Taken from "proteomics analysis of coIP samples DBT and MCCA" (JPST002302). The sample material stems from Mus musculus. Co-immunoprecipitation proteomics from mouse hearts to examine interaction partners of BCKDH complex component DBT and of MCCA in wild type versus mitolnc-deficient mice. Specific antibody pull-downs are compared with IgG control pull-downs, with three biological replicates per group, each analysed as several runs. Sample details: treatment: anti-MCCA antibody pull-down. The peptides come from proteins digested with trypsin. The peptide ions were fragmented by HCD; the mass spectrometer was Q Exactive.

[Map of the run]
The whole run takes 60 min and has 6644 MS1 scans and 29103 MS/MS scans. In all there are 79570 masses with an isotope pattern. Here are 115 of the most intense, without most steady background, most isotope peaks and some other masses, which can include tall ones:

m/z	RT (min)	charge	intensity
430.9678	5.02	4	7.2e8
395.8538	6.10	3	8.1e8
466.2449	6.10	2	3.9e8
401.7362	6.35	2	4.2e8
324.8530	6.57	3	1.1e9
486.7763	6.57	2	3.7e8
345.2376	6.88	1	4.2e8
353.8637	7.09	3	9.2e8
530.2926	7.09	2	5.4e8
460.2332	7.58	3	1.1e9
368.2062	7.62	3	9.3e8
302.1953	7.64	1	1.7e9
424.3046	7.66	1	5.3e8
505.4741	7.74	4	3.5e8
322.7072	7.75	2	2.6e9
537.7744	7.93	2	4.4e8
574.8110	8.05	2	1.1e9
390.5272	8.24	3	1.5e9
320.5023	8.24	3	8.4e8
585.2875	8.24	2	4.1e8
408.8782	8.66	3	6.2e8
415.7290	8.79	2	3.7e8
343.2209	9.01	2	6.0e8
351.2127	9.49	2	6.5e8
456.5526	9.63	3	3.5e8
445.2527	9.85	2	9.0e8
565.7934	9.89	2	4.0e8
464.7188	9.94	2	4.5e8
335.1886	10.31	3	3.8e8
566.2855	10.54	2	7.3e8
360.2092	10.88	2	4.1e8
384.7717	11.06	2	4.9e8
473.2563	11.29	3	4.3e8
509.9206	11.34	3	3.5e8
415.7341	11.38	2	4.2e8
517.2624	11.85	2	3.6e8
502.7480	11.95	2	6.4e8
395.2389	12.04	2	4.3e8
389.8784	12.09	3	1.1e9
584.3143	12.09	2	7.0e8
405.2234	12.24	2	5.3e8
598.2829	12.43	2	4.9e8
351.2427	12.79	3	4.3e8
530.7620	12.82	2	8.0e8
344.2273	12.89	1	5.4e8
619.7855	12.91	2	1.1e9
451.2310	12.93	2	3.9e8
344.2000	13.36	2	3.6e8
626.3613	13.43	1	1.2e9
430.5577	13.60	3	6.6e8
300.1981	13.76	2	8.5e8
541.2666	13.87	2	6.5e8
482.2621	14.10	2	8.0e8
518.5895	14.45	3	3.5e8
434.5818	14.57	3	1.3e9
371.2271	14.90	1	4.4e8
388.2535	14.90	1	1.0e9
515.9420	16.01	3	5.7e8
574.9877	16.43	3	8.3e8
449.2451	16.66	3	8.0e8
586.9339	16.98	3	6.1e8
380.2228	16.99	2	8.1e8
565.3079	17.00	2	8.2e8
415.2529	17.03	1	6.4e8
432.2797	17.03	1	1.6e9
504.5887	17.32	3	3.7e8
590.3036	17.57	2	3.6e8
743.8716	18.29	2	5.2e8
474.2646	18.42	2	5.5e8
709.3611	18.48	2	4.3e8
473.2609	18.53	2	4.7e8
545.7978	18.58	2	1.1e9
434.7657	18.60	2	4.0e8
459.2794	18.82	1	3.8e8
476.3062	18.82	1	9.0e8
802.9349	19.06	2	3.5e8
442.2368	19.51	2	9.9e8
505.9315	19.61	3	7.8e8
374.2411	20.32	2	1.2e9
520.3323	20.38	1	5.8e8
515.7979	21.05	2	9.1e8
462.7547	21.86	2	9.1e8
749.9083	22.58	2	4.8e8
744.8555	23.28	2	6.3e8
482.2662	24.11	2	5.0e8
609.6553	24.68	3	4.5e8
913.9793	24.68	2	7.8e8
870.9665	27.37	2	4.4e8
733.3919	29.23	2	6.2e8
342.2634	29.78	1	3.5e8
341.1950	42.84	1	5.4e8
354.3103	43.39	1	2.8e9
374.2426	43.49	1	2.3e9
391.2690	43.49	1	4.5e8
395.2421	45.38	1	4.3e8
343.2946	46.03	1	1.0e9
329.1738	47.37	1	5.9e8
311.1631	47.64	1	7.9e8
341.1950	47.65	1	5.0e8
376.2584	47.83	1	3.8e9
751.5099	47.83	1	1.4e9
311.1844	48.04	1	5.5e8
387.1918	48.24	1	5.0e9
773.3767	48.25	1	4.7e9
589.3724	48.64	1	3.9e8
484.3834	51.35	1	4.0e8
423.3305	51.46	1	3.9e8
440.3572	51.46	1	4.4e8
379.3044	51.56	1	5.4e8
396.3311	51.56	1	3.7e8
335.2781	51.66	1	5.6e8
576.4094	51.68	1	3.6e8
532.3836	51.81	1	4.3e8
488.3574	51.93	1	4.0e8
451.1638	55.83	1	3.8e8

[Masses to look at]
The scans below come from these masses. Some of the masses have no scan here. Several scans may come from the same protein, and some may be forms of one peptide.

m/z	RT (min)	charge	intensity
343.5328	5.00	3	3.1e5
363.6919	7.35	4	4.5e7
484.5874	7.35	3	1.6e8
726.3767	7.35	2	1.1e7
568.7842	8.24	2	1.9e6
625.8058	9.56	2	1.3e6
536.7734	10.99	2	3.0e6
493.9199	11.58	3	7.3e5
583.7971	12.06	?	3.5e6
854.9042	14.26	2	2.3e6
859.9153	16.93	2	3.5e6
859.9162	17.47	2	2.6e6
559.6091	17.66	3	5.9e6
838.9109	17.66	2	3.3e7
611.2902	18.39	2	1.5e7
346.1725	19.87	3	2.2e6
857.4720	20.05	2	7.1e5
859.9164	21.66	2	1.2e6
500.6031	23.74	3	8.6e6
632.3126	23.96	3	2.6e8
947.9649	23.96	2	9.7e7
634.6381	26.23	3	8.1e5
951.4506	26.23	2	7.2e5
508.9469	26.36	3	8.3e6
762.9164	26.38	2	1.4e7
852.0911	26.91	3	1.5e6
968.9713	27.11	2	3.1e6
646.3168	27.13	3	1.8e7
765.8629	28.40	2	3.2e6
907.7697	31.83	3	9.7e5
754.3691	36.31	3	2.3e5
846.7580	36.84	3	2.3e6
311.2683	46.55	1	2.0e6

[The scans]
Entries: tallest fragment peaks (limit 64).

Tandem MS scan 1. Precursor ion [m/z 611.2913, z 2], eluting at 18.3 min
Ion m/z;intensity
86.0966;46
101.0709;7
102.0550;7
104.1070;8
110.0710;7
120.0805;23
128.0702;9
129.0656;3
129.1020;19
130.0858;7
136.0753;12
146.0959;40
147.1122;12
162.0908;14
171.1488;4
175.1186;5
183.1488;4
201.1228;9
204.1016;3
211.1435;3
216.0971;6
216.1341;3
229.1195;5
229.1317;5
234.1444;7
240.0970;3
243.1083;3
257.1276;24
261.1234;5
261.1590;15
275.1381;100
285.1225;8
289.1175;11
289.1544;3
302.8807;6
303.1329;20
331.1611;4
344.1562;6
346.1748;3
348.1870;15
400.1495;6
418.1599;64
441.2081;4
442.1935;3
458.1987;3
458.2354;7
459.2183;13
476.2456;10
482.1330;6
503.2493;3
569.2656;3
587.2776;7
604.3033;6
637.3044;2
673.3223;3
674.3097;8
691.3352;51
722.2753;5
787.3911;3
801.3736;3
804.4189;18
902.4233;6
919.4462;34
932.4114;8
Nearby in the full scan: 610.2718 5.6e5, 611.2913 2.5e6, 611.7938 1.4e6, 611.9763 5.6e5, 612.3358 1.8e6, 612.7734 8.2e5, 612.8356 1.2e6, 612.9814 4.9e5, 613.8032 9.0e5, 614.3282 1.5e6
Identified fragments: y1 (147.1122); y2 (234.1444); y3 (348.1870); y4 (476.2456); y5 (604.3033); y6 (691.3352); y6^2 (346.1748); y7 (804.4189); y8 (919.4462); b2 (303.1329); b3 (418.1599); y1-H2O (129.1020); y1-NH3 (130.0858); y2-H2O (216.1341); y3-NH3 (331.1611); y4-H2O (458.2354); y4-NH3 (459.2183); y5-NH3 (587.2776); y6-H2O (673.3223); y6-NH3 (674.3097); y7-NH3 (787.3911); y8-NH3 (902.4233); b2-H2O (285.1225); b3-H2O (400.1495); a1 (128.0702); a2 (275.1381); internal IS (201.1228); internal SQ (216.0971); internal DI (229.1195); internal QN (243.1083); internal SQQ (344.1562); internal SQQN (458.1987); Imm-L/I (86.0966); Imm-Q (101.0709); Imm-E (102.0550); Imm-F (120.0805)
Putative peptide: [+26.0157]-EFDISQQNSK (0.85) or none of these (0.15)

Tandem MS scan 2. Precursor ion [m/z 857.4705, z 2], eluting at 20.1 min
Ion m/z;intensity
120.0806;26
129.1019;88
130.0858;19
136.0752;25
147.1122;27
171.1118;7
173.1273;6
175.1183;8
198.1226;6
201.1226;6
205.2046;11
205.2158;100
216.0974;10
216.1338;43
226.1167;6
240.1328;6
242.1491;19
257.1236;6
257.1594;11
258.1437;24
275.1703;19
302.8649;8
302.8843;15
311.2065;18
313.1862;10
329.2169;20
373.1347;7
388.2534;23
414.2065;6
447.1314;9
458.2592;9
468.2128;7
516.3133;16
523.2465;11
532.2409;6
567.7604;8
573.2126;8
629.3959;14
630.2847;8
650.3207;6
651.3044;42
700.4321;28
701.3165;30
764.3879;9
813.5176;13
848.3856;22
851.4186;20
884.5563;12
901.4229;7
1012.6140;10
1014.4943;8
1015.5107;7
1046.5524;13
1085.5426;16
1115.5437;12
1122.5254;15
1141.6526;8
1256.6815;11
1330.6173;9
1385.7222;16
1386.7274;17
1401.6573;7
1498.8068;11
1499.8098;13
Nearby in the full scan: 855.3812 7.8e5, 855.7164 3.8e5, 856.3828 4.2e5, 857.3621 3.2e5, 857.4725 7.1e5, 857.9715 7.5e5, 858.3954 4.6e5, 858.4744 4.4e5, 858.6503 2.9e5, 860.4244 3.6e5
Identified fragments: y1 (147.1122); y2 (275.1703); y3 (388.2534); y4 (516.3133); y5 (629.3959); y6 (700.4321); y7 (813.5176); y8 (884.5563); y9 (1012.6140); y10 (1141.6526); y11 (1256.6815); y12 (1385.7222); y13 (1498.8068); b2 (216.1338); b3 (329.2169); b4 (458.2592); b8 (901.4229); b10 (1085.5426); y1-H2O (129.1019); y1-NH3 (130.0858); y2-H2O (257.1594); y2-NH3 (258.1437); b2-H2O (198.1226); b3-H2O (311.2065); internal QAL (313.1862); internal DEQ (373.1347); y12 isotope (1386.7274); y13 isotope (1499.8098)
Putative peptide: SKIEDEQALALQLQK (0.99)

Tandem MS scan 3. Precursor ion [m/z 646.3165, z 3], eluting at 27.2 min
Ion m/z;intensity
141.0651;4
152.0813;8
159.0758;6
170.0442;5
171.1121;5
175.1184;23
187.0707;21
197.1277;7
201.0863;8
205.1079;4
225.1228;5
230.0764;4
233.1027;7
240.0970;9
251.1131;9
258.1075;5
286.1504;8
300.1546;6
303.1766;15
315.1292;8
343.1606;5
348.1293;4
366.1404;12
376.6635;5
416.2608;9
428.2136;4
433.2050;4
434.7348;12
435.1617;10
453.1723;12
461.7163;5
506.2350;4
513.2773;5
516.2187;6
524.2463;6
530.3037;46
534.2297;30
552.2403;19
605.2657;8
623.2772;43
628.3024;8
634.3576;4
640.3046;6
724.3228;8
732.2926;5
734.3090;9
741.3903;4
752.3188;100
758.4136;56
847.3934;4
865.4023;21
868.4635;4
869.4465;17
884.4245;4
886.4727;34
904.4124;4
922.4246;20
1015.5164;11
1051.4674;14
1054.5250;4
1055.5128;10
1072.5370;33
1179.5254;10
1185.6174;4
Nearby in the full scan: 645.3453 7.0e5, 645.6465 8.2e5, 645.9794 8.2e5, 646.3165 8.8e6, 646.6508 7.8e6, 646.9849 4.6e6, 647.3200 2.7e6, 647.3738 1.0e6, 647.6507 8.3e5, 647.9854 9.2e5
Identified fragments: y1 (175.1184); y2 (303.1766); y3 (416.2608); y4 (530.3037); y6 (758.4136); y7 (886.4727); y8 (1015.5164); y9 (1072.5370); y10 (1185.6174); b2 (251.1131); b3 (366.1404); b4 (453.1723); b5 (552.2403); b6 (623.2772); b7 (752.3188); b7^2 (376.6635); b8 (865.4023); b8^2 (433.2050); b9 (922.4246); b9^2 (461.7163); b10 (1051.4674); b11 (1179.5254); y2-NH3 (286.1504); y4-NH3 (513.2773); y5-NH3 (628.3024); y6-NH3 (741.3903); y7-H2O (868.4635); y7-NH3 (869.4465); y7-H2O^2 (434.7348); y9-H2O (1054.5250); y9-NH3 (1055.5128); b2-H2O (233.1027); b3-H2O (348.1293); b4-H2O (435.1617); b5-H2O (534.2297); b6-H2O (605.2657); b7-H2O (734.3090); b8-H2O (847.3934); b9-H2O (904.4124); a1 (152.0813); a5 (524.2463); a7 (724.3228); internal AD-CO (159.0758); internal VA (171.1121); internal AD (187.0707); internal AE (201.0863); internal DN (230.0764); internal EQ-H2O (240.0970); internal EQ (258.1075); internal VAE (300.1546); internal GEQ (315.1292); internal IDN (343.1606); internal LGEQ (428.2136)
Putative peptide: [+42.0106]-HADSVAELGEQIDNLQR (0.85) or none of these (0.15)

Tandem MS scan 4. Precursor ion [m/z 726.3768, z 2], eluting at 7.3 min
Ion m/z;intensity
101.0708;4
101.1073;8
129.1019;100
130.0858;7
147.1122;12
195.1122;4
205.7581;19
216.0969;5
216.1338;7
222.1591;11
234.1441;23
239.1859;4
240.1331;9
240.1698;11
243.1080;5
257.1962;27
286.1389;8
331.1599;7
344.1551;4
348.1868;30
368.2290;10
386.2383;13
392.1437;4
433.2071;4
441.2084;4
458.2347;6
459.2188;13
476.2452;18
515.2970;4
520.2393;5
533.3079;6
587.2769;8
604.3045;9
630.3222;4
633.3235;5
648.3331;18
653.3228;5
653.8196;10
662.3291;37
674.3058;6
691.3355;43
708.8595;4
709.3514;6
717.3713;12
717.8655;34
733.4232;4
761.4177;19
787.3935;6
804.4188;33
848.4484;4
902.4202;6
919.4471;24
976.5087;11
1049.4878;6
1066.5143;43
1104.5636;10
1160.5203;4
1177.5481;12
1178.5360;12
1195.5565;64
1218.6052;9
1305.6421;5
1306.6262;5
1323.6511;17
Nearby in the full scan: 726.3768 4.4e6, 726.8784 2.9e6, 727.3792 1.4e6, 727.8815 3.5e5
Relative to scan 1, the neutral mass is about 230.17 Da heavier. The peaks in common include scan 1's y1, y2, y3, y4, y5, y6, y7 and y8. Moved by the same mass: that scan's b2 to 533.3079 (b4 here), b3 to 648.3331 (b5 here).
Identified fragments: y1 (147.1122); y2 (234.1441); y3 (348.1868); y4 (476.2452); y5 (604.3045); y6 (691.3355); y7 (804.4188); y8 (919.4471); y9 (1066.5143); y10 (1195.5565); y11 (1323.6511); y11^2 (662.3291); b2 (257.1962); b3 (386.2383); b4 (533.3079); b5 (648.3331); b6 (761.4177); b7 (848.4484); b8 (976.5087); b9 (1104.5636); b10 (1218.6052); b11 (1305.6421); b11^2 (653.3228); y1-H2O (129.1019); y1-NH3 (130.0858); y2-H2O (216.1338); y3-NH3 (331.1599); y4-H2O (458.2347); y4-NH3 (459.2188); y5-NH3 (587.2769); y6-NH3 (674.3058); y7-NH3 (787.3935); y8-NH3 (902.4202); y9-NH3 (1049.4878); y10-H2O (1177.5481); y10-NH3 (1178.5360); y11-NH3 (1306.6262); y11-NH3^2 (653.8196); b2-H2O (239.1859); b2-NH3 (240.1698); b3-H2O (368.2290); b4-H2O (515.2970); b5-H2O (630.3222); a1 (101.1073); a6 (733.4232); precursor-H2O^2 (717.3713); precursor-NH3^2 (717.8655); internal SQ (216.0969); internal QN (243.1080); internal SQQ (344.1551); internal EFD (392.1437); internal KEFD (520.2393); Imm-Q (101.0708)
Putative peptide: KKEFDISQQNSK (0.99)

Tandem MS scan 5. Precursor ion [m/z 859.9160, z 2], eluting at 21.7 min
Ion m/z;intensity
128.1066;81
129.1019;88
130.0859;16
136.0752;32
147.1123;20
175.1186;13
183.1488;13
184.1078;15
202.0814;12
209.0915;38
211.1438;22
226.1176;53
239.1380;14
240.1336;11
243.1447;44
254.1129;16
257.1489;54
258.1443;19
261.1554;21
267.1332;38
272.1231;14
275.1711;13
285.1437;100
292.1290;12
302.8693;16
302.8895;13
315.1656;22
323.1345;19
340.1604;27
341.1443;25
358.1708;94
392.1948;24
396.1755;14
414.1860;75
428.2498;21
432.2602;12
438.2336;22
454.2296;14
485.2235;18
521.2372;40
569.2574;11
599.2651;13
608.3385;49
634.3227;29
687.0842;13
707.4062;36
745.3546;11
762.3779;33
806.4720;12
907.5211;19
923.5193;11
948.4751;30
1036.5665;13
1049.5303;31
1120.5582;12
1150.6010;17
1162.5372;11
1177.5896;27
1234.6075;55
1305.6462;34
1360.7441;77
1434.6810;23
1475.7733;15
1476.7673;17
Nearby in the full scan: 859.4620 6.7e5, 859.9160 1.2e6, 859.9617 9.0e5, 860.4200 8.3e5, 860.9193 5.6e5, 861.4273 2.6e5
Identified fragments: y1 (147.1123); y2 (261.1554); y3 (392.1948); y4 (521.2372); y5 (634.3227); y6 (762.3779); y8 (948.4751); y9 (1049.5303); y10 (1120.5582); y11 (1177.5896); y12 (1234.6075); y13 (1305.6462); y14 (1434.6810); b2 (285.1437); b3 (414.1860); b4 (485.2235); b6 (599.2651); y1-H2O (129.1019); y1-NH3 (130.0859); y2-H2O (243.1447); y6-NH3 (745.3546); b2-H2O (267.1332); b3-H2O (396.1755); a1 (128.1066); a2 (257.1489); internal SVQ (315.1656); internal SVQI (428.2498)
Putative peptide: [+42.0106]-LEEAGGATSVQIEMNK (0.80) or none of these (0.20)

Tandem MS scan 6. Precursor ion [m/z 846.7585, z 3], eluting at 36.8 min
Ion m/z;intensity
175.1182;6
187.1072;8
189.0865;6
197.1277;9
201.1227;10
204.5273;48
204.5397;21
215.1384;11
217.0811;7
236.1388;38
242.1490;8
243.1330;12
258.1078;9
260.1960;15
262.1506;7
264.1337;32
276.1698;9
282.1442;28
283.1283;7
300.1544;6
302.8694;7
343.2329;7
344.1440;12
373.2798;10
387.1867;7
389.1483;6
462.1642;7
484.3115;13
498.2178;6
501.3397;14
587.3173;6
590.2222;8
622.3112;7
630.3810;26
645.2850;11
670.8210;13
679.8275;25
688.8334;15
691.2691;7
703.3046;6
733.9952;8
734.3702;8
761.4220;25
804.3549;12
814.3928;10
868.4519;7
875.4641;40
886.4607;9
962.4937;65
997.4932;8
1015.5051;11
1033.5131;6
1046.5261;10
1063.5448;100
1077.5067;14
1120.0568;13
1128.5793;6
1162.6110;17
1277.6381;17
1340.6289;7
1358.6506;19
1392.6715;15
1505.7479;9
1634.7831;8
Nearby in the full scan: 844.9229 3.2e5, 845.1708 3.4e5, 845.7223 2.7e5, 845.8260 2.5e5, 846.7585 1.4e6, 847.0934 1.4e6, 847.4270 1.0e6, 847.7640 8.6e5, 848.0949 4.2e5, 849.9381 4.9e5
Identified fragments: y2 (260.1960); y3 (373.2798); y4 (501.3397); y5 (630.3810); y6 (761.4220); y7 (875.4641); y8 (962.4937); y9 (1063.5448); y10 (1162.6110); y11 (1277.6381); y12 (1392.6715); y13 (1505.7479); y14 (1634.7831); y19^2 (1120.0568); b2 (300.1544); b3 (387.1867); b8 (1033.5131); b11^2 (688.8334); y4-NH3 (484.3115); y9-NH3 (1046.5261); b2-H2O (282.1442); b2-NH3 (283.1283); b4-H2O (498.2178); b5-H2O (645.2850); b7-H2O (886.4607); b8-H2O (1015.5051); b10-H2O^2 (622.3112); b11-H2O (1358.6506); b11-H2O^2 (679.8275); internal TS (189.0865); internal VT (201.1227); internal LE-CO (215.1384); internal SE (217.0811); internal QI (242.1490); internal LE (243.1330); internal EQ (258.1078); internal FK (276.1698); internal LDD (344.1440); internal MEQ (389.1483); internal SNME (462.1642)
Putative peptide: EK[+42.0106]SEFKLELDDVTSNMEQIIK (0.60) or [+42.0106]-EKSEFKLELDDVTSNMEQIIK (0.30)
Localization is not certain.

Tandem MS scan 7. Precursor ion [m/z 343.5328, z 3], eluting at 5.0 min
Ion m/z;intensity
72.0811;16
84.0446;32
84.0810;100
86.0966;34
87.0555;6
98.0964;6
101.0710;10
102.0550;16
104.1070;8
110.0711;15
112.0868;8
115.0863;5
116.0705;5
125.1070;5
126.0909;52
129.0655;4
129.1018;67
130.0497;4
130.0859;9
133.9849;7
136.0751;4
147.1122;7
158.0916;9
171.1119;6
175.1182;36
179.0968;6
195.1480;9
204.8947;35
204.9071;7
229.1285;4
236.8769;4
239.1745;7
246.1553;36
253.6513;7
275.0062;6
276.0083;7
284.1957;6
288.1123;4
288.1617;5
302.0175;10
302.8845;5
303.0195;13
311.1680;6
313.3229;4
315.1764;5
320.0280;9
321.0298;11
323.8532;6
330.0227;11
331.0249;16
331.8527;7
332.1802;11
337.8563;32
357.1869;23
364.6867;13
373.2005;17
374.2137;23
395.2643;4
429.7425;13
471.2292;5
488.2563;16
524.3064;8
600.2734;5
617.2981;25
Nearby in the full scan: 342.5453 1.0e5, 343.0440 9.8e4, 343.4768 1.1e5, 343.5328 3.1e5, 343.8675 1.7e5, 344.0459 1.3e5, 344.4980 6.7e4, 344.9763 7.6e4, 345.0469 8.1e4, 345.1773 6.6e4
Identified fragments: y1 (175.1182); y2 (246.1553); y3 (374.2137); y4 (488.2563); y5 (617.2981); y6^2 (373.2005); y7^2 (429.7425); b1 (171.1119); b2 (284.1957); y1-NH3 (158.0916); y2-NH3 (229.1285); y3-NH3 (357.1869); y3-NH3^2 (179.0968); y4-NH3 (471.2292); y5-NH3 (600.2734); y6-NH3^2 (364.6867); b3-NH3 (395.2643); b4-NH3 (524.3064); precursor-NH3^3 (337.8563); Imm-E-H2O (84.0446); Imm-K-NH3 (84.0810); Imm-L/I (86.0966); Imm-N (87.0555); Imm-Q (101.0710); Imm-E (102.0550); Imm-R-NH3 (112.0868)
Putative peptide: [+42.0106]-KLKENQAR (0.90)

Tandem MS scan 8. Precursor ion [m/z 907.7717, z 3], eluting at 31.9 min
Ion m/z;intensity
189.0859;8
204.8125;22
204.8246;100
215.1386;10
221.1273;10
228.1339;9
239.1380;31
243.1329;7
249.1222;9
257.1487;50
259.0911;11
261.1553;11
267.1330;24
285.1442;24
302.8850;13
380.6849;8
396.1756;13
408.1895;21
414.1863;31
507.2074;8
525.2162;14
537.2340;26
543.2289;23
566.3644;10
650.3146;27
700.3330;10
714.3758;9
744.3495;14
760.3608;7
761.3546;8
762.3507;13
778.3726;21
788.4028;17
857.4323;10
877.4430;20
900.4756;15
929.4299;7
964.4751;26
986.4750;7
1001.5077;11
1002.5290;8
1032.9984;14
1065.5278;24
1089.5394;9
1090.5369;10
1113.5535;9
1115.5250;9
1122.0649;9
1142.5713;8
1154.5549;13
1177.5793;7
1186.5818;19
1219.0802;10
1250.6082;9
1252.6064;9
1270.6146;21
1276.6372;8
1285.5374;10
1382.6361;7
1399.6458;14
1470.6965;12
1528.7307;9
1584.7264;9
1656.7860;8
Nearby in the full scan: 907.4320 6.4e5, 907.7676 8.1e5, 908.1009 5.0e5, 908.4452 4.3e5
Identified fragments: y2 (261.1553); y3 (408.1895); y4 (537.2340); y5 (650.3146); y6 (778.3726); y7 (877.4430); y8 (964.4751); y9 (1065.5278); y12 (1250.6082); y19^2 (1032.9984); y20^2 (1089.5394); b6 (744.3495); b9 (1142.5713); b13 (1528.7307); b15 (1656.7860); y6-CH4SO (714.3758); y6-H2O (760.3608); y6-NH3 (761.3546); y6-H2O^2 (380.6849); y8-CH4SO (900.4756); b11-H2O (1382.6361)
Putative peptide: [+43.0058]-ELEEISERLEEAGGATSVQIEM[+15.9949]NK (0.70) or none of these (0.30)

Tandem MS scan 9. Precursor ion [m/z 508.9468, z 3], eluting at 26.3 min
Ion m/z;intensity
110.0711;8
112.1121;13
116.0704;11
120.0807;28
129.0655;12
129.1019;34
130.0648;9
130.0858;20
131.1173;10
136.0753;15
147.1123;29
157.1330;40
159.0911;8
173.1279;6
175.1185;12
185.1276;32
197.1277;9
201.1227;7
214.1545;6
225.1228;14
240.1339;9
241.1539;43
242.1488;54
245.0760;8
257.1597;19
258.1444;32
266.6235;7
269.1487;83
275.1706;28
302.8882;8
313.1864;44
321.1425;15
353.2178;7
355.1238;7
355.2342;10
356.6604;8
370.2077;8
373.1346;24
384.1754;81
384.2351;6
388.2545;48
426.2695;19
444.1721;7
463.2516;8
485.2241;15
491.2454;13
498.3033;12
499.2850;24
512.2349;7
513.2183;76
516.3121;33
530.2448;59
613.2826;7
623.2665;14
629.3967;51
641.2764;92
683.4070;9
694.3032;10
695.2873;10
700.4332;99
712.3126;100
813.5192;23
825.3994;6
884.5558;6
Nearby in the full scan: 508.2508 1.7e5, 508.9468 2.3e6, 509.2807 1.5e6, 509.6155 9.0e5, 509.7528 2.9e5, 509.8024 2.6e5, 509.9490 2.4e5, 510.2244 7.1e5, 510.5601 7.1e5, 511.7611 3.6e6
Relative to scan 2, this peptide measures about 189.11 Da lighter. Shared peaks include scan 2's y1, y2, y3, y4, y5, y6, y7 and y8. Moved by the same mass: that scan's b4 to 269.1487 (b2 here), b8 to 712.3126 (b6 here).
Identified fragments: y1 (147.1123); y2 (275.1706); y3 (388.2545); y4 (516.3121); y5 (629.3967); y6 (700.4332); y7 (813.5192); y8 (884.5558); b2 (269.1487); b3 (384.1754); b4 (513.2183); b5 (641.2764); b6 (712.3126); b7 (825.3994); y1-H2O (129.1019); y1-NH3 (130.0858); y2-H2O (257.1597); y2-NH3 (258.1444); y4-H2O (498.3033); y4-NH3 (499.2850); y6-NH3 (683.4070); b5-H2O (623.2665); b6-H2O (694.3032); b6-NH3 (695.2873); a1 (112.1121); a2 (241.1539); a4 (485.2241); a5 (613.2826); internal AL-CO (157.1330); internal AL (185.1276); internal LQ-CO (214.1545); internal LQ (242.1488); internal ED (245.0760); internal QAL (313.1864); internal DEQ-H2O (355.1238); internal LQL (355.2342); internal QLQ (370.2077); internal DEQ (373.1346); internal LALQ (426.2695); internal DEQA (444.1721)
Putative peptide: [+26.0157]-IEDEQALALQLQK (0.85) or none of these (0.15)

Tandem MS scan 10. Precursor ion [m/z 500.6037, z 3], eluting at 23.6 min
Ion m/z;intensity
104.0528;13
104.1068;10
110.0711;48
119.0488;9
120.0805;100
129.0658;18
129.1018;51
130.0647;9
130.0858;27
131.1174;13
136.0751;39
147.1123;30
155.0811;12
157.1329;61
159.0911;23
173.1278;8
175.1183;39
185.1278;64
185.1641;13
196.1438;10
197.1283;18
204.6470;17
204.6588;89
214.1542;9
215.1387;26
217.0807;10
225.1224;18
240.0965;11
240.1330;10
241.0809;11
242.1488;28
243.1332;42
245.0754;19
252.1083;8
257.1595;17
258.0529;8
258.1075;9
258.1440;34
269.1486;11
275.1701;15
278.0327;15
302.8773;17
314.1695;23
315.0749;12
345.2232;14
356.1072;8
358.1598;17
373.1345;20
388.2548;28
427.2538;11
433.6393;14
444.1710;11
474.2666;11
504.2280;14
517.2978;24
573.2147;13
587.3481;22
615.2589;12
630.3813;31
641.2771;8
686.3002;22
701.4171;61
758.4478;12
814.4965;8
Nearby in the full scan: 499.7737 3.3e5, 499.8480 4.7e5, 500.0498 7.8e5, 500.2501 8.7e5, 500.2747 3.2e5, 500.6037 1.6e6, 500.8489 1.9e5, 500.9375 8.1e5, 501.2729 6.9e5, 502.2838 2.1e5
Compared with scan 9, the neutral mass is about 25.03 Da lighter. Recurring here: that scan's y1, y2 and y3.
Identified fragments: y1 (147.1123); y2 (275.1701); y3 (388.2548); y4 (517.2978); y5 (630.3813); y6 (701.4171); y7 (814.4965); b2 (243.1332); b3 (358.1598); b5 (615.2589); b6 (686.3002); y1-H2O (129.1018); y1-NH3 (130.0858); y2-H2O (257.1595); y2-NH3 (258.1440); b2-H2O (225.1224); a2 (215.1387); internal ALQ[+0.9840] (314.1695); internal DEQ (373.1345); internal LALQ[+0.9840] (427.2538); internal DEQA (444.1710)
Putative peptide: IEDEQALALQ[+0.9840]LQK (0.99)

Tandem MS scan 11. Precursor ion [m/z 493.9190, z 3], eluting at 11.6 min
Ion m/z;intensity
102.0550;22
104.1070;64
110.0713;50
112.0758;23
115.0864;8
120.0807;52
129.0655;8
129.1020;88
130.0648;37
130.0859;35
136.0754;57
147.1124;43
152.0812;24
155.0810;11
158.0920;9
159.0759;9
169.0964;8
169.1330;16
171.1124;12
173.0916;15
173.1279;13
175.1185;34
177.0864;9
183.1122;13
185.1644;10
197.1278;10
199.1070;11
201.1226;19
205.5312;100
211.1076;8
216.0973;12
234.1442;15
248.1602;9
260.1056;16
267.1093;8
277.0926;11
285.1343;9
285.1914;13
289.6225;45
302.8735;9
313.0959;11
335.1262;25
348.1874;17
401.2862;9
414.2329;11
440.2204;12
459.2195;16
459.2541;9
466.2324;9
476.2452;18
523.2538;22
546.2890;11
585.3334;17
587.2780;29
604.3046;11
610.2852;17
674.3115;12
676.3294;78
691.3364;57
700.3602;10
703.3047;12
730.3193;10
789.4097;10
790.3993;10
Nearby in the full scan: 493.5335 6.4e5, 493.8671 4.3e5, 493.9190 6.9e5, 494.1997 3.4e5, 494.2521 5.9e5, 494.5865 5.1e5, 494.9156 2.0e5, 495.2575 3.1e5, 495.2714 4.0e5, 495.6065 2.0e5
Against scan 4, the neutral mass is about 28.00 Da heavier. Recurring here: scan 4's y1, y2, y3, y4, y5 and y6. Shifted by that mass: scan 4's b2 to 285.1914, b3 to 414.2329, b5 to 676.3294, b6 to 789.4097.
Identified fragments: y1 (147.1124); y2 (234.1442); y3 (348.1874); y4 (476.2452); y5 (604.3046); y6 (691.3364); b2 (285.1914); b3 (414.2329); b5 (676.3294); b6 (789.4097); y1-NH3 (130.0859); y4-NH3 (459.2195); y5-NH3 (587.2780); y6-NH3 (674.3115); b3-NH3^2 (199.1070); a1 (129.1020); Imm-E (102.0550); Imm-F (120.0807)
Putative peptide: K[+27.9949]KEFDISQQNSK (0.50) or KK[+27.9949]EFDISQQNSK (0.35) or none of these (0.15)
Localization is not certain.

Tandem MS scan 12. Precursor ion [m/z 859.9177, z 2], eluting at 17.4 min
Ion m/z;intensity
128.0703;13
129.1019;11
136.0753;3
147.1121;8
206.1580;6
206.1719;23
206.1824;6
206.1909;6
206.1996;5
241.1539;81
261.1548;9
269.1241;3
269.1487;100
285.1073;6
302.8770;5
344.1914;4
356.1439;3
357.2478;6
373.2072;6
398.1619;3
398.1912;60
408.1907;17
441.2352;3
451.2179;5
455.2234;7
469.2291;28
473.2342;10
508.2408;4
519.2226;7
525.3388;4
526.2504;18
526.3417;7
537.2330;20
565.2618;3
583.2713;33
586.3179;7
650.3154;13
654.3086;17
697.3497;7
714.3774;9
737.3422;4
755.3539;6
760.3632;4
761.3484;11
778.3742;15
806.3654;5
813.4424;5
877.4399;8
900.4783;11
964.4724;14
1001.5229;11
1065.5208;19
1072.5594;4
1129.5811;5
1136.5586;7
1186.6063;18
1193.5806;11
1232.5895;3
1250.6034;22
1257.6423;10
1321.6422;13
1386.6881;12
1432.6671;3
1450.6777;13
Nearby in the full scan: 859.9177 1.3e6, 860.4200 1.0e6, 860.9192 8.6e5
Identified fragments: y1 (147.1121); y2 (261.1548); y3 (408.1907); y4 (537.2330); y5 (650.3154); y6 (778.3742); y7 (877.4399); y8 (964.4724); y9 (1065.5208); y10 (1136.5586); y11 (1193.5806); y12 (1250.6034); y13 (1321.6422); y14 (1450.6777); b2 (269.1487); b3 (398.1912); b4 (469.2291); b5 (526.2504); b6 (583.2713); b7 (654.3086); b8 (755.3539); y1-H2O (129.1019); y3-CH4SO (344.1914); y4-CH4SO (473.2342); y4-H2O (519.2226); y5-CH4SO (586.3179); y6-CH4SO (714.3774); y6-H2O (760.3632); y6-NH3 (761.3484); y7-CH4SO (813.4424); y8-CH4SO (900.4783); y9-CH4SO (1001.5229); y10-CH4SO (1072.5594); y11-CH4SO (1129.5811); y12-CH4SO (1186.6063); y12-H2O (1232.5895); y13-CH4SO (1257.6423); y14-CH4SO (1386.6881); y14-H2O (1432.6671); b4-H2O (451.2179); b5-H2O (508.2408); b6-H2O (565.2618); b8-H2O (737.3422); a2 (241.1539); a4 (441.2352)
Putative peptide: [+26.0157]-LEEAGGATSVQIEM[+15.9949]NK (0.80) or none of these (0.20)

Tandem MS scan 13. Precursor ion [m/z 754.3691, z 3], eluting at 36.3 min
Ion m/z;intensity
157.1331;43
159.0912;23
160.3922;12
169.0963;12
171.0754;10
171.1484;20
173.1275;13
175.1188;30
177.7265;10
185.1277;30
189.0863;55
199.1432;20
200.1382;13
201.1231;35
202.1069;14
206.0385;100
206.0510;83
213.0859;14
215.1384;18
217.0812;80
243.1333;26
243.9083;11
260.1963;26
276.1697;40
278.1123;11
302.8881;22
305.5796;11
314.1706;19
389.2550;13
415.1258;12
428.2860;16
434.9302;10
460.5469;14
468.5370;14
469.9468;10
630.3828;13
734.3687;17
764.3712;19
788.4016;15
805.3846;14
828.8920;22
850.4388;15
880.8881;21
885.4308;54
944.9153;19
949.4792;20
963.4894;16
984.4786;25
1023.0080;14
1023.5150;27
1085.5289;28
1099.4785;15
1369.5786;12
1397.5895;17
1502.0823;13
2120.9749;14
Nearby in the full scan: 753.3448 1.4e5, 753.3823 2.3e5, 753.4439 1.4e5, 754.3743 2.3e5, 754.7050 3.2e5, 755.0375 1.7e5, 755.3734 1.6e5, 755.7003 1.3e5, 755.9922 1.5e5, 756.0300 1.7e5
Identified fragments: y2 (260.1963); y8 (984.4786); y9 (1085.5289); y13^2 (764.3712); y14^2 (828.8920); y15^2 (885.4308); y16^2 (949.4792); y17^2 (1023.0080); b2 (217.0812); b6 (734.3687); b14^2 (805.3846); b15^2 (880.8881); b16^2 (944.9153); a2 (189.0863); internal FKL (389.2550); y17^2 isotope (1023.5150)
Putative peptide: SEFKLELDDVTSNMEQIIK plus a sodium ion in place of a proton (+21.982 Da), site not determined (0.90)

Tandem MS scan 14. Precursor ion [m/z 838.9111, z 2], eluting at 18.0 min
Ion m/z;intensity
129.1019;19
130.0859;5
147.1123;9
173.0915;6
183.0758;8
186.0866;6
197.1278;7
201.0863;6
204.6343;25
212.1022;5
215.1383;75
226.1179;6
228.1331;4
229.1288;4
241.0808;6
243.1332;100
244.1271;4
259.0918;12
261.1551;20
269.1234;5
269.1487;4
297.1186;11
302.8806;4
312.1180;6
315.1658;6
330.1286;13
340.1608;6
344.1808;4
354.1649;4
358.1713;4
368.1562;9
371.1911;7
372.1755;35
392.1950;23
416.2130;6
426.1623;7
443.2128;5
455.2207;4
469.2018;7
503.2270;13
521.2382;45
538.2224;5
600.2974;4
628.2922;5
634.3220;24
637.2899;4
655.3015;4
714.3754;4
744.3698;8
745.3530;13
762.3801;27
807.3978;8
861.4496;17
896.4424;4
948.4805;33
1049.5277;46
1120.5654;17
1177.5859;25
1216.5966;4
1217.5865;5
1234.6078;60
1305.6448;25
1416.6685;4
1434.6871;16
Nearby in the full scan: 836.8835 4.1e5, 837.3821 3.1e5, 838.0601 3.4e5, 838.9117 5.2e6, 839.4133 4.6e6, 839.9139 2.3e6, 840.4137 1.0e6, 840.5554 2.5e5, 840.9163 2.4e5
Identified fragments: y1 (147.1123); y2 (261.1551); y3 (392.1950); y4 (521.2382); y5 (634.3220); y6 (762.3801); y7 (861.4496); y8 (948.4805); y9 (1049.5277); y10 (1120.5654); y11 (1177.5859); y12 (1234.6078); y13 (1305.6448); y14 (1434.6871); b2 (243.1332); b3 (372.1755); b4 (443.2128); b7 (628.2922); b14 (1416.6685); y1-H2O (129.1019); y1-NH3 (130.0859); y2-NH3 (244.1271); y4-H2O (503.2270); y6-H2O (744.3698); y6-NH3 (745.3530); y12-H2O (1216.5966); y12-NH3 (1217.5865); b3-H2O (354.1649); a2 (215.1383); a3 (344.1808); a7 (600.2974); internal AT (173.0915); internal EA-H2O (183.0758); internal AGG (186.0866); internal EA (201.0863); internal VQ (228.1331); internal EE-H2O (241.0808); internal EE (259.0918); internal EEA-H2O (312.1180); internal SVQ (315.1658); internal EEA (330.1286); internal QIE (371.1911); internal TSVQ (416.2130)
Putative peptide: LEEAGGATSVQIEMNK (0.99)

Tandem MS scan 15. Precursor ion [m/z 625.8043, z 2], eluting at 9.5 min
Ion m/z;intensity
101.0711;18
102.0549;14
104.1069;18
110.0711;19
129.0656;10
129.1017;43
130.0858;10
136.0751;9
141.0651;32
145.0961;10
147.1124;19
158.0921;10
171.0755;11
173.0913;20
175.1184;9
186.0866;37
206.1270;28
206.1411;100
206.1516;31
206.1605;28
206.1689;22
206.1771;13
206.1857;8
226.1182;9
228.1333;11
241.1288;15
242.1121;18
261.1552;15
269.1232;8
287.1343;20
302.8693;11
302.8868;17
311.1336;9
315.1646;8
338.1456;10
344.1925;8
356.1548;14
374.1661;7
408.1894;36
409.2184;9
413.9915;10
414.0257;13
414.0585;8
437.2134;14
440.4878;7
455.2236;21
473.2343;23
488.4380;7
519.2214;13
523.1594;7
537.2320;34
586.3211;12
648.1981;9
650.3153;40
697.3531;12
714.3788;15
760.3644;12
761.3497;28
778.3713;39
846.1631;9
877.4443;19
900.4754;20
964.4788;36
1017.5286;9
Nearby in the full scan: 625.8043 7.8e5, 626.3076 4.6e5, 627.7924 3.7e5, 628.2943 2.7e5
Identified fragments: y1 (147.1124); y2 (261.1552); y3 (408.1894); y4 (537.2320); y5 (650.3153); y6 (778.3713); y7 (877.4443); y8 (964.4788); b3 (186.0866); b4 (287.1343); b5 (374.1661); b6 (473.2343); b8 (714.3788); y1-H2O (129.1017); y1-NH3 (130.0858); y3-CH4SO (344.1925); y4-H2O (519.2214); y5-CH4SO (586.3211); y6-H2O (760.3644); y6-NH3 (761.3497); y8-CH4SO (900.4754); b4-H2O (269.1232); b5-H2O (356.1548); b6-H2O (455.2236); b8-NH3 (697.3531); a3 (158.0921); internal GA (129.0656); internal AT-CO (145.0961); internal AT (173.0913); internal VQ (228.1333); internal SVQ (315.1646); Imm-Q (101.0711); Imm-E (102.0549)
Putative peptide: GGATSVQIEM[+15.9949]NK (0.99)

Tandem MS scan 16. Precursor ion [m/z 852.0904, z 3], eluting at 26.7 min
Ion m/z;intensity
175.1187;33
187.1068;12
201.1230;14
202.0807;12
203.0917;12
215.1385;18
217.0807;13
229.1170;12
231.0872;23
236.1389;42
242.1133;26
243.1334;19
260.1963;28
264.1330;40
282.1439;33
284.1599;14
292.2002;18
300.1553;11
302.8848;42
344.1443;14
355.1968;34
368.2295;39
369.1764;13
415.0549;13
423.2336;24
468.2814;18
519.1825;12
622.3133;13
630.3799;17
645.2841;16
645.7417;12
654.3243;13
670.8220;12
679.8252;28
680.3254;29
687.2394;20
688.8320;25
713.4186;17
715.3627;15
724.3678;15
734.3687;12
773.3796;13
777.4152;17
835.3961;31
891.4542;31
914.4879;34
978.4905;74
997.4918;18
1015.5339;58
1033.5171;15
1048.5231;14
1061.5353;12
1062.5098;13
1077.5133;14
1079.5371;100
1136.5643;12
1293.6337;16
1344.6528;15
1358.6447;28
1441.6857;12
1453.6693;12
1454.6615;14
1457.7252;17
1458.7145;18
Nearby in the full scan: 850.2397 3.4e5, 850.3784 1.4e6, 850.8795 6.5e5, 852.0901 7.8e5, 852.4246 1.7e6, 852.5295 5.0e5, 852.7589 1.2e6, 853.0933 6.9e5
Identified fragments: y2 (260.1963); y5 (630.3799); y6 (777.4152); y7 (891.4542); y8 (978.4905); y9 (1079.5371); y11 (1293.6337); b2 (300.1553); b8 (1033.5171); b11^2 (688.8320); y6-CH4SO (713.4186); y8-CH4SO (914.4879); y9-CH4SO (1015.5339); y9-H2O (1061.5353); y9-NH3 (1062.5098); y12-CH4SO (1344.6528); b2-H2O (282.1439); b3-H2O (369.1764); b5-H2O (645.2841); b6-H2O (773.3796); b10-H2O^2 (622.3133); b11-H2O (1358.6447); b11-H2O^2 (679.8252); b12-H2O (1457.7252); internal LDD (344.1443); internal NM[+15.9949]EQ (519.1825); b11-H2O^2 isotope (680.3254)
Putative peptide: [+42.0106]-EKSEFKLELDDVTSNM[+15.9949]EQIIK (0.55) or EK[+42.0106]SEFKLELDDVTSNM[+15.9949]EQIIK (0.30) or none of these (0.15)
Localization is not certain.

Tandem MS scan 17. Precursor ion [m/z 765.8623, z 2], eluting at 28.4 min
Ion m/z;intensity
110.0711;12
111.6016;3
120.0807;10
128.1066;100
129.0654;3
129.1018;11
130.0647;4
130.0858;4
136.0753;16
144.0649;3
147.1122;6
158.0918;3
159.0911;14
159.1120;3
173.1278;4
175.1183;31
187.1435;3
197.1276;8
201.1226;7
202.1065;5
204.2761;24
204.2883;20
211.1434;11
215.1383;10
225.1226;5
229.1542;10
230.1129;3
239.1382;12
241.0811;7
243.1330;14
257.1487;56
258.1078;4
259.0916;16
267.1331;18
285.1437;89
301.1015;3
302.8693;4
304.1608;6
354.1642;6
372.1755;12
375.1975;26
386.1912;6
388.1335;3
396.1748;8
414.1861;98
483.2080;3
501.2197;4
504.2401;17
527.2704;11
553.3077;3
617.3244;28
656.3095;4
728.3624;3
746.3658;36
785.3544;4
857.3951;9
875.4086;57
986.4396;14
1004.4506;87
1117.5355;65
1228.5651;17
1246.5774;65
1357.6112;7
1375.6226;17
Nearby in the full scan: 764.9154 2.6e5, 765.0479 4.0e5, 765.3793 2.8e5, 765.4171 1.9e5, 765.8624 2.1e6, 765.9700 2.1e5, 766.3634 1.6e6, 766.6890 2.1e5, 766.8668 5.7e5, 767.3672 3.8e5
Identified fragments: y1 (175.1183); y2 (304.1608); y3 (375.1975); y4 (504.2401); y5 (617.3244); y6 (746.3658); y7 (875.4086); y8 (1004.4506); y9 (1117.5355); y10 (1246.5774); y11 (1375.6226); b2 (285.1437); b3 (414.1861); b4 (527.2704); b5 (656.3095); b6 (785.3544); y1-NH3 (158.0918); y6-H2O (728.3624); y7-H2O (857.3951); y8-H2O (986.4396); y10-H2O (1228.5651); y11-H2O (1357.6112); b2-H2O (267.1331); b3-H2O (396.1748); a1 (128.1066); a2 (257.1487); a3 (386.1912); internal EL-CO (215.1383); internal EL-H2O (225.1226); internal EE-H2O (241.0811); internal EL (243.1330); internal EE (259.0916); internal EEL-H2O (354.1642); internal EEL (372.1755); internal EEE (388.1335); internal EELE (501.2197)
Putative peptide: [+42.0106]-IEELEEEIEAER (0.40) or [+42.0106]-IEELEEELEAER (0.40) or none of these (0.20)
Mass alone cannot separate the I and L versions.

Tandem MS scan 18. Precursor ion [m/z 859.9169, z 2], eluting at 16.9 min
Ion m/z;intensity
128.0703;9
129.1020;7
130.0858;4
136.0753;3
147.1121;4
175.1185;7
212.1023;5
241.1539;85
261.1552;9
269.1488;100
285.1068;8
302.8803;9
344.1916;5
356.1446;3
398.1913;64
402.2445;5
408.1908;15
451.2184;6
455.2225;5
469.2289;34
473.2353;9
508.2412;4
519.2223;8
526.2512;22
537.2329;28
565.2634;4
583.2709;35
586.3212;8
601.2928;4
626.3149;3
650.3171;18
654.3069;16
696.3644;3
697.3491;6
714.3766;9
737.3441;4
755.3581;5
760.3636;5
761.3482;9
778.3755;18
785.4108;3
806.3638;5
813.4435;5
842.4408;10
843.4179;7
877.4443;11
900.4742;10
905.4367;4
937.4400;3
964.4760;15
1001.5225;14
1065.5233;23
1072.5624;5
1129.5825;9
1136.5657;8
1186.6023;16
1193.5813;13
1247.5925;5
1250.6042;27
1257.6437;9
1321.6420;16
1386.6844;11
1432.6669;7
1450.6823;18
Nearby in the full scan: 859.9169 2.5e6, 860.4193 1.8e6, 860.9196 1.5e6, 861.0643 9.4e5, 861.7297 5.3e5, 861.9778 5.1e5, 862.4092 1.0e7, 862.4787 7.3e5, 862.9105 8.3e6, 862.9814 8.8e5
Against scan 15, this peptide measures about 468.23 Da heavier. Shared peaks include that scan's y1, y2, y3, y4, y5, y6, y7 and y8. Shifted by that mass: that scan's b3 to 654.3069 (b7 here), b4 to 755.3581 (b8 here).
Identified fragments: y1 (147.1121); y2 (261.1552); y3 (408.1908); y4 (537.2329); y5 (650.3171); y6 (778.3755); y7 (877.4443); y8 (964.4760); y9 (1065.5233); y10 (1136.5657); y11 (1193.5813); y12 (1250.6042); y13 (1321.6420); y14 (1450.6823); b2 (269.1488); b3 (398.1913); b4 (469.2289); b5 (526.2512); b6 (583.2709); b7 (654.3069); b8 (755.3581); y1-H2O (129.1020); y1-NH3 (130.0858); y3-CH4SO (344.1916); y4-CH4SO (473.2353); y4-H2O (519.2223); y5-CH4SO (586.3212); y6-CH4SO (714.3766); y6-H2O (760.3636); y6-NH3 (761.3482); y7-CH4SO (813.4435); y8-CH4SO (900.4742); y9-CH4SO (1001.5225); y10-CH4SO (1072.5624); y11-CH4SO (1129.5825); y12-CH4SO (1186.6023); y13-CH4SO (1257.6437); y14-CH4SO (1386.6844); y14-H2O (1432.6669); b4-H2O (451.2184); b5-H2O (508.2412); b6-H2O (565.2634); b8-H2O (737.3441); a2 (241.1539); a7 (626.3149)
Putative peptide: [+26.0157]-LEEAGGATSVQIEM[+15.9949]NK (0.80) or none of these (0.20)

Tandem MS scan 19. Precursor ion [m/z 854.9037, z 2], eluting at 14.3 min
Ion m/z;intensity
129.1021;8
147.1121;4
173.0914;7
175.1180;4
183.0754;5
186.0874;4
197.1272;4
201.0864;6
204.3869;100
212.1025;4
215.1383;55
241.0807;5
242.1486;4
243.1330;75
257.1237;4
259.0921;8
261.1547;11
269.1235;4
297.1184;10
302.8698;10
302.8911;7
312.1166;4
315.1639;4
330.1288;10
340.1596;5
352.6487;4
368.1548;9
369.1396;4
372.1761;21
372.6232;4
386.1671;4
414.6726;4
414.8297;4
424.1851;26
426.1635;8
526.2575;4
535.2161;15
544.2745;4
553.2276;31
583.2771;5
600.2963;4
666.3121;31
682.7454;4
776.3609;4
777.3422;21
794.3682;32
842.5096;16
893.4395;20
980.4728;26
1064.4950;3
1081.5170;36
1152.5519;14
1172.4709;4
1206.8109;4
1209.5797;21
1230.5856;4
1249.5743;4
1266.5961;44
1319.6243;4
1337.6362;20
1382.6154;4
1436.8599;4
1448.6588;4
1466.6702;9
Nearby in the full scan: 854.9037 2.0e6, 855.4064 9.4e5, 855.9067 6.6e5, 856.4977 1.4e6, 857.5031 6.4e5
Against scan 14, the neutral mass is about 31.99 Da heavier. The peaks in common include scan 14's b2, b3, y1 and y2. Shifted by that mass: that scan's b14 to 1448.6588, y3 to 424.1851, y4 to 553.2276, y5 to 666.3121, y6 to 794.3682.
Identified fragments: y1 (147.1121); y2 (261.1547); y3 (424.1851); y4 (553.2276); y5 (666.3121); y6 (794.3682); y7 (893.4395); y8 (980.4728); y9 (1081.5170); y10 (1152.5519); y11 (1209.5797); y12 (1266.5961); y13 (1337.6362); y14 (1466.6702); b2 (243.1330); b3 (372.1761); b14 (1448.6588); y1-H2O (129.1021); y4-H2O (535.2161); y6-H2O (776.3609); y6-NH3 (777.3422); y9-NH3 (1064.4950); y12-NH3 (1249.5743); y13-H2O (1319.6243); a2 (215.1383); internal AT (173.0914); internal EA-H2O (183.0754); internal AGG (186.0874); internal EA (201.0864); internal EE-H2O (241.0807); internal QI (242.1486); internal AGGA (257.1237); internal EE (259.0921); internal EEA-H2O (312.1166); internal SVQ (315.1639); internal EEA (330.1288)
Putative peptide: LEEAGGATSVQIEM[+31.9898]NK (0.90)

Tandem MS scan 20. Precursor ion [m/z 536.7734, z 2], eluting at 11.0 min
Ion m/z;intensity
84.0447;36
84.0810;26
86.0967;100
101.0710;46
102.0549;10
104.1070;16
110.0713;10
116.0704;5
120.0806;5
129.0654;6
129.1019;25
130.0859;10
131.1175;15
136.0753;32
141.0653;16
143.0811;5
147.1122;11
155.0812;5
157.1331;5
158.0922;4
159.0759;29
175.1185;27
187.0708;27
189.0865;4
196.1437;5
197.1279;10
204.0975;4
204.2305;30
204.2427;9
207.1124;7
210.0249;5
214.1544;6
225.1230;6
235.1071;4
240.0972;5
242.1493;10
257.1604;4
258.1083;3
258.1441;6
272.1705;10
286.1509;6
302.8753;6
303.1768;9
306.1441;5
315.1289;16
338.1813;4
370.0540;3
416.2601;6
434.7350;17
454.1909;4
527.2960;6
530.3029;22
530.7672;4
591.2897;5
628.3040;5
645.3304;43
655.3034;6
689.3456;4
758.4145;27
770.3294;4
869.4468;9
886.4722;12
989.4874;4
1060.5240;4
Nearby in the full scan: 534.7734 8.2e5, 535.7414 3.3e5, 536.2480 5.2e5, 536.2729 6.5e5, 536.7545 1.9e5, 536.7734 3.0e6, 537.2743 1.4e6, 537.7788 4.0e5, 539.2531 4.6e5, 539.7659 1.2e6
Compared with scan 3, this peptide measures about 864.40 Da lighter. Shared peaks include scan 3's y1, y2, y3, y4, y6 and y7. Moved by the same mass: scan 3's b10 to 187.0708 (b2 here), b11 to 315.1289 (b3 here).
Identified fragments: y1 (175.1185); y2 (303.1768); y3 (416.2601); y4 (530.3029); y5 (645.3304); y6 (758.4145); y7 (886.4722); b2 (187.0708); b3 (315.1289); y1-NH3 (158.0922); y2-NH3 (286.1509); y5-NH3 (628.3040); y7-NH3 (869.4468); y7-H2O^2 (434.7350); a2 (159.0759); internal QI-CO (214.1544); internal EQ-H2O (240.0972); internal QI (242.1493); internal EQ (258.1083); Imm-E-H2O (84.0447); Imm-L/I (86.0967); Imm-Q (101.0710); Imm-E (102.0549)
Putative peptide: GEQIDNLQR (0.99)

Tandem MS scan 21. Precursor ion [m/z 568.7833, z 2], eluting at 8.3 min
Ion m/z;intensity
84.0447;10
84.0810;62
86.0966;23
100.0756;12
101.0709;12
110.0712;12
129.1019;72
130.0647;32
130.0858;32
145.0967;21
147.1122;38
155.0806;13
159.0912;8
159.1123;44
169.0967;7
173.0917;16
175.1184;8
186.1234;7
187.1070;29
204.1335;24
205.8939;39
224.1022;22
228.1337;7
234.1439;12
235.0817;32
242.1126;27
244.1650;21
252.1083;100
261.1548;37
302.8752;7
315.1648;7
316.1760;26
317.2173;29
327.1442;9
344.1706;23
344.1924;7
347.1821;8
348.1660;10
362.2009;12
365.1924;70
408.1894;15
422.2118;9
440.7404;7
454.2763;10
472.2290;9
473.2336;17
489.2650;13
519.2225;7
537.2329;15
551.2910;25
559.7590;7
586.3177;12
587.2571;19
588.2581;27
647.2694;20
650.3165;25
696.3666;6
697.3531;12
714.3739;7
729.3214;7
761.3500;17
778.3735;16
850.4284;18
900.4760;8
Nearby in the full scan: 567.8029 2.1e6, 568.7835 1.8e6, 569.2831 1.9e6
Relative to scan 15, the neutral mass is about 114.04 Da lighter. Recurring here: that scan's y1, y2, y3, y4, y5 and y6. Shifted by that mass: scan 15's b4 to 173.0917 (b2 here).
Identified fragments: y1 (147.1122); y2 (261.1548); y3 (408.1894); y4 (537.2329); y5 (650.3165); y6 (778.3735); b2 (173.0917); y1-H2O (129.1019); y1-NH3 (130.0858); y3-CH4SO (344.1924); y4-CH4SO (473.2336); y4-H2O (519.2225); y5-CH4SO (586.3177); y6-CH4SO (714.3739); y6-NH3 (761.3500); y8-CH4SO (900.4760); b2-H2O (155.0806); b3-H2O (242.1126); a2 (145.0967); internal SVQ (315.1648); Imm-E-H2O (84.0447); Imm-K-NH3 (84.0810); Imm-L/I (86.0966); Imm-Q (101.0709)
Putative peptide: ATSVQIEM[+15.9949]NK (0.99)

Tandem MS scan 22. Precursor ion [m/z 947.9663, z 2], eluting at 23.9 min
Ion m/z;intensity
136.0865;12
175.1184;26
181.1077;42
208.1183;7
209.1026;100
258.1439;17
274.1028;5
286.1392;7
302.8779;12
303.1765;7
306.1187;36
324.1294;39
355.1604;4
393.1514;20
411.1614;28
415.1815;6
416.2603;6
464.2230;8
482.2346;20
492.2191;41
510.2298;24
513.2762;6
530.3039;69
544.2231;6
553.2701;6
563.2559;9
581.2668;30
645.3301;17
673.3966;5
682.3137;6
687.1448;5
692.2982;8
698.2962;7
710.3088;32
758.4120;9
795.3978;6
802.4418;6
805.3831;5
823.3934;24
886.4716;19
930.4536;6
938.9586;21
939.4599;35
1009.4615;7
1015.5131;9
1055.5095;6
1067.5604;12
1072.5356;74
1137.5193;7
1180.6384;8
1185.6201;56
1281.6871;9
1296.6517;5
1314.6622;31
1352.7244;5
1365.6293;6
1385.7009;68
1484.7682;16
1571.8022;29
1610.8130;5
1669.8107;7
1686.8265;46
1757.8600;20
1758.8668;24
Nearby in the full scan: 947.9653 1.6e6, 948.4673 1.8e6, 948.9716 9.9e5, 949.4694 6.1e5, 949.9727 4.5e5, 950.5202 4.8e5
Against scan 3, the neutral mass is about 42.01 Da lighter. The peaks in common include scan 3's y2, y3, y4, y6, y7, y8, y9 and y10. Moved by the same mass: that scan's b2 to 209.1026, b3 to 324.1294, b4 to 411.1614, b5 to 510.2298, b6 to 581.2668.
Identified fragments: y1 (175.1184); y2 (303.1765); y3 (416.2603); y4 (530.3039); y5 (645.3301); y6 (758.4120); y7 (886.4716); y8 (1015.5131); y9 (1072.5356); y10 (1185.6201); y11 (1314.6622); y12 (1385.7009); y13 (1484.7682); y14 (1571.8022); y15 (1686.8265); y16 (1757.8600); b2 (209.1026); b3 (324.1294); b4 (411.1614); b5 (510.2298); b6 (581.2668); b7 (710.3088); b8 (823.3934); b10 (1009.4615); b11 (1137.5193); b13 (1365.6293); y4-NH3 (513.2762); y9-NH3 (1055.5095); y11-H2O (1296.6517); y15-NH3 (1669.8107); b3-H2O (306.1187); b4-H2O (393.1514); b5-H2O (492.2191); b6-H2O (563.2559); b7-H2O (692.2982); b8-H2O (805.3831); a2 (181.1077); a5 (482.2346); a6 (553.2701); a7 (682.3137); a8 (795.3978); precursor-H2O^2 (938.9586); precursor-NH3^2 (939.4599); internal SVA (258.1439); internal ADS (274.1028); y16 isotope (1758.8668)
Putative peptide: HADSVAELGEQIDNLQR (0.99)

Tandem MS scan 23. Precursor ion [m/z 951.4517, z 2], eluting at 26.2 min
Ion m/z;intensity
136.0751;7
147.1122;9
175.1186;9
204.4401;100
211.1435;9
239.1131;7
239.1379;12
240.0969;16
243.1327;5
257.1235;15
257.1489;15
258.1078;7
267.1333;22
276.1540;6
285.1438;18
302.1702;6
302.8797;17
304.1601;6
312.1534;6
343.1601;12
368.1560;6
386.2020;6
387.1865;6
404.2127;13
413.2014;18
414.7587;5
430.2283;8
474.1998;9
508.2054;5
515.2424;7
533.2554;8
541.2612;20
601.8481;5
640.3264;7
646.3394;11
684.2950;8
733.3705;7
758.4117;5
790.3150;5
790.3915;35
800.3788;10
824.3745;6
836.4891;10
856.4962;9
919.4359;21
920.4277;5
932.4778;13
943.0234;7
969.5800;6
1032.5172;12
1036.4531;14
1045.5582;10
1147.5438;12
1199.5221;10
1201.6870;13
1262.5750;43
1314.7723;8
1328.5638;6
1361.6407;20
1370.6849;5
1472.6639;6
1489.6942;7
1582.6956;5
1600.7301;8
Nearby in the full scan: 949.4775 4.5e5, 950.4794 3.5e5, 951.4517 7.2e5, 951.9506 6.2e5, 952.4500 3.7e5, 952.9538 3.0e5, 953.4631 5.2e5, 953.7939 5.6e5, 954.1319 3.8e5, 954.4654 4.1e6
Identified fragments: y1 (147.1122); y2 (276.1540); y3 (404.2127); y4 (533.2554); y5 (646.3394); y6 (733.3705); y7 (790.3915); y8 (919.4359); y9 (1032.5172); y10 (1147.5438); y11 (1262.5750); y12 (1361.6407); y13 (1489.6942); b2 (285.1438); b3 (413.2014); b4 (541.2612); b5 (640.3264); y3-H2O (386.2020); y3-NH3 (387.1865); y4-H2O (515.2424); y13-NH3 (1472.6639); y14-NH3 (1600.7301); y14-H2O^2 (800.3788); b2-H2O (267.1333); a2 (257.1489); internal EQ-H2O (240.0969); internal LE (243.1327); internal QQ (257.1235); internal EQ (258.1078); internal QVD (343.1601)
Putative peptide: [+42.0106]-LEQQVDDLEGSLEQEK (0.85) or none of these (0.15)

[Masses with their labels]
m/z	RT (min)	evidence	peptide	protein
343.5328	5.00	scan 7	[+42.0106]-KLKENQAR	Myh6
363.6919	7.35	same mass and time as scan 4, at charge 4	KKEFDISQQNSK	Myh6
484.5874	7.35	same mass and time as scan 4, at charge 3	KKEFDISQQNSK	Myh6
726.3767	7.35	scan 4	KKEFDISQQNSK	Myh6
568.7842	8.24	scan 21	ATSVQIEM[+15.9949]NK	Myh6 (or a close relative)
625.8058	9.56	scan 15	GGATSVQIEM[+15.9949]NK	Myh6 (or a close relative)
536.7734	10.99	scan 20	GEQIDNLQR	Myh6 (or a close relative)
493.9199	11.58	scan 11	K[+27.9949]KEFDISQQNSK (site uncertain)	Myh6
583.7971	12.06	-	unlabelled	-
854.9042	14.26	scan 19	LEEAGGATSVQIEM[+31.9898]NK	Myh6 (or a close relative)
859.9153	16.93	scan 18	[+26.0157]-LEEAGGATSVQIEM[+15.9949]NK (uncertain)	Myh6 (or a close relative), if the peptide is right
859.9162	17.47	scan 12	[+26.0157]-LEEAGGATSVQIEM[+15.9949]NK (uncertain)	Myh6 (or a close relative), if the peptide is right
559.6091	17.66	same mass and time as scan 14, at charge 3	LEEAGGATSVQIEMNK	Myh6 (or a close relative)
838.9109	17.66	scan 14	LEEAGGATSVQIEMNK	Myh6 (or a close relative)
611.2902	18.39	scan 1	[+26.0157]-EFDISQQNSK	Myh6
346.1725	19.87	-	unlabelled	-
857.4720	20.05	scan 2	SKIEDEQALALQLQK	Myh6
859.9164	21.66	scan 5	[+42.0106]-LEEAGGATSVQIEMNK (uncertain)	Myh6 (or a close relative), if the peptide is right
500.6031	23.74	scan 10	IEDEQALALQ[+0.9840]LQK	Myh6
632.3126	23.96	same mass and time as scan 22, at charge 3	HADSVAELGEQIDNLQR	Myh6 (or a close relative)
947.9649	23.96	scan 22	HADSVAELGEQIDNLQR	Myh6 (or a close relative)
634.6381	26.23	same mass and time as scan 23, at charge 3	[+42.0106]-LEQQVDDLEGSLEQEK	Myh6 (or a close relative)
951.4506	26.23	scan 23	[+42.0106]-LEQQVDDLEGSLEQEK	Myh6 (or a close relative)
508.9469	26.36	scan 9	[+26.0157]-IEDEQALALQLQK	Myh6
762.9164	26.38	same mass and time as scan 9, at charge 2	[+26.0157]-IEDEQALALQLQK	Myh6
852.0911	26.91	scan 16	[+42.0106]-EKSEFKLELDDVTSNM[+15.9949]EQIIK (site uncertain)	Myh6 (or a close relative)
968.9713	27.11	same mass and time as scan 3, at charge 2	[+42.0106]-HADSVAELGEQIDNLQR	Myh6 (or a close relative)
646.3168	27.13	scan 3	[+42.0106]-HADSVAELGEQIDNLQR	Myh6 (or a close relative)
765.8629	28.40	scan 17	[+42.0106]-IEELEEEIEAER (only a guess)	Myh6 (or a close relative), if the peptide is right
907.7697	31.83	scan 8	[+43.0058]-ELEEISERLEEAGGATSVQIEM[+15.9949]NK (uncertain)	Myh6 (or a close relative), if the peptide is right
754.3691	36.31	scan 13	SEFKLELDDVTSNMEQIIK plus a sodium ion in place of a proton (+21.982 Da), site not determined	Myh6 (or a close relative)
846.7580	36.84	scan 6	EK[+42.0106]SEFKLELDDVTSNMEQIIK (site uncertain)	Myh6 (or a close relative)
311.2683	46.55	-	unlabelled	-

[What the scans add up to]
- Scans 1, 2, 3, 4, 6, 7, 9, 10, 11, 13, 14, 15, 16, 19, 20, 21, 22 and 23: 13 peptides of Myosin-6 (Myh6, Q02566). These scans cover residues 1029-1044, 1084-1116, 1152-1167, 1198-1214 and 1222-1242 of its 1938 residues. 8 of the peptides could also come from a close relative. Scans 5, 8, 12, 17 and 18 may belong here too.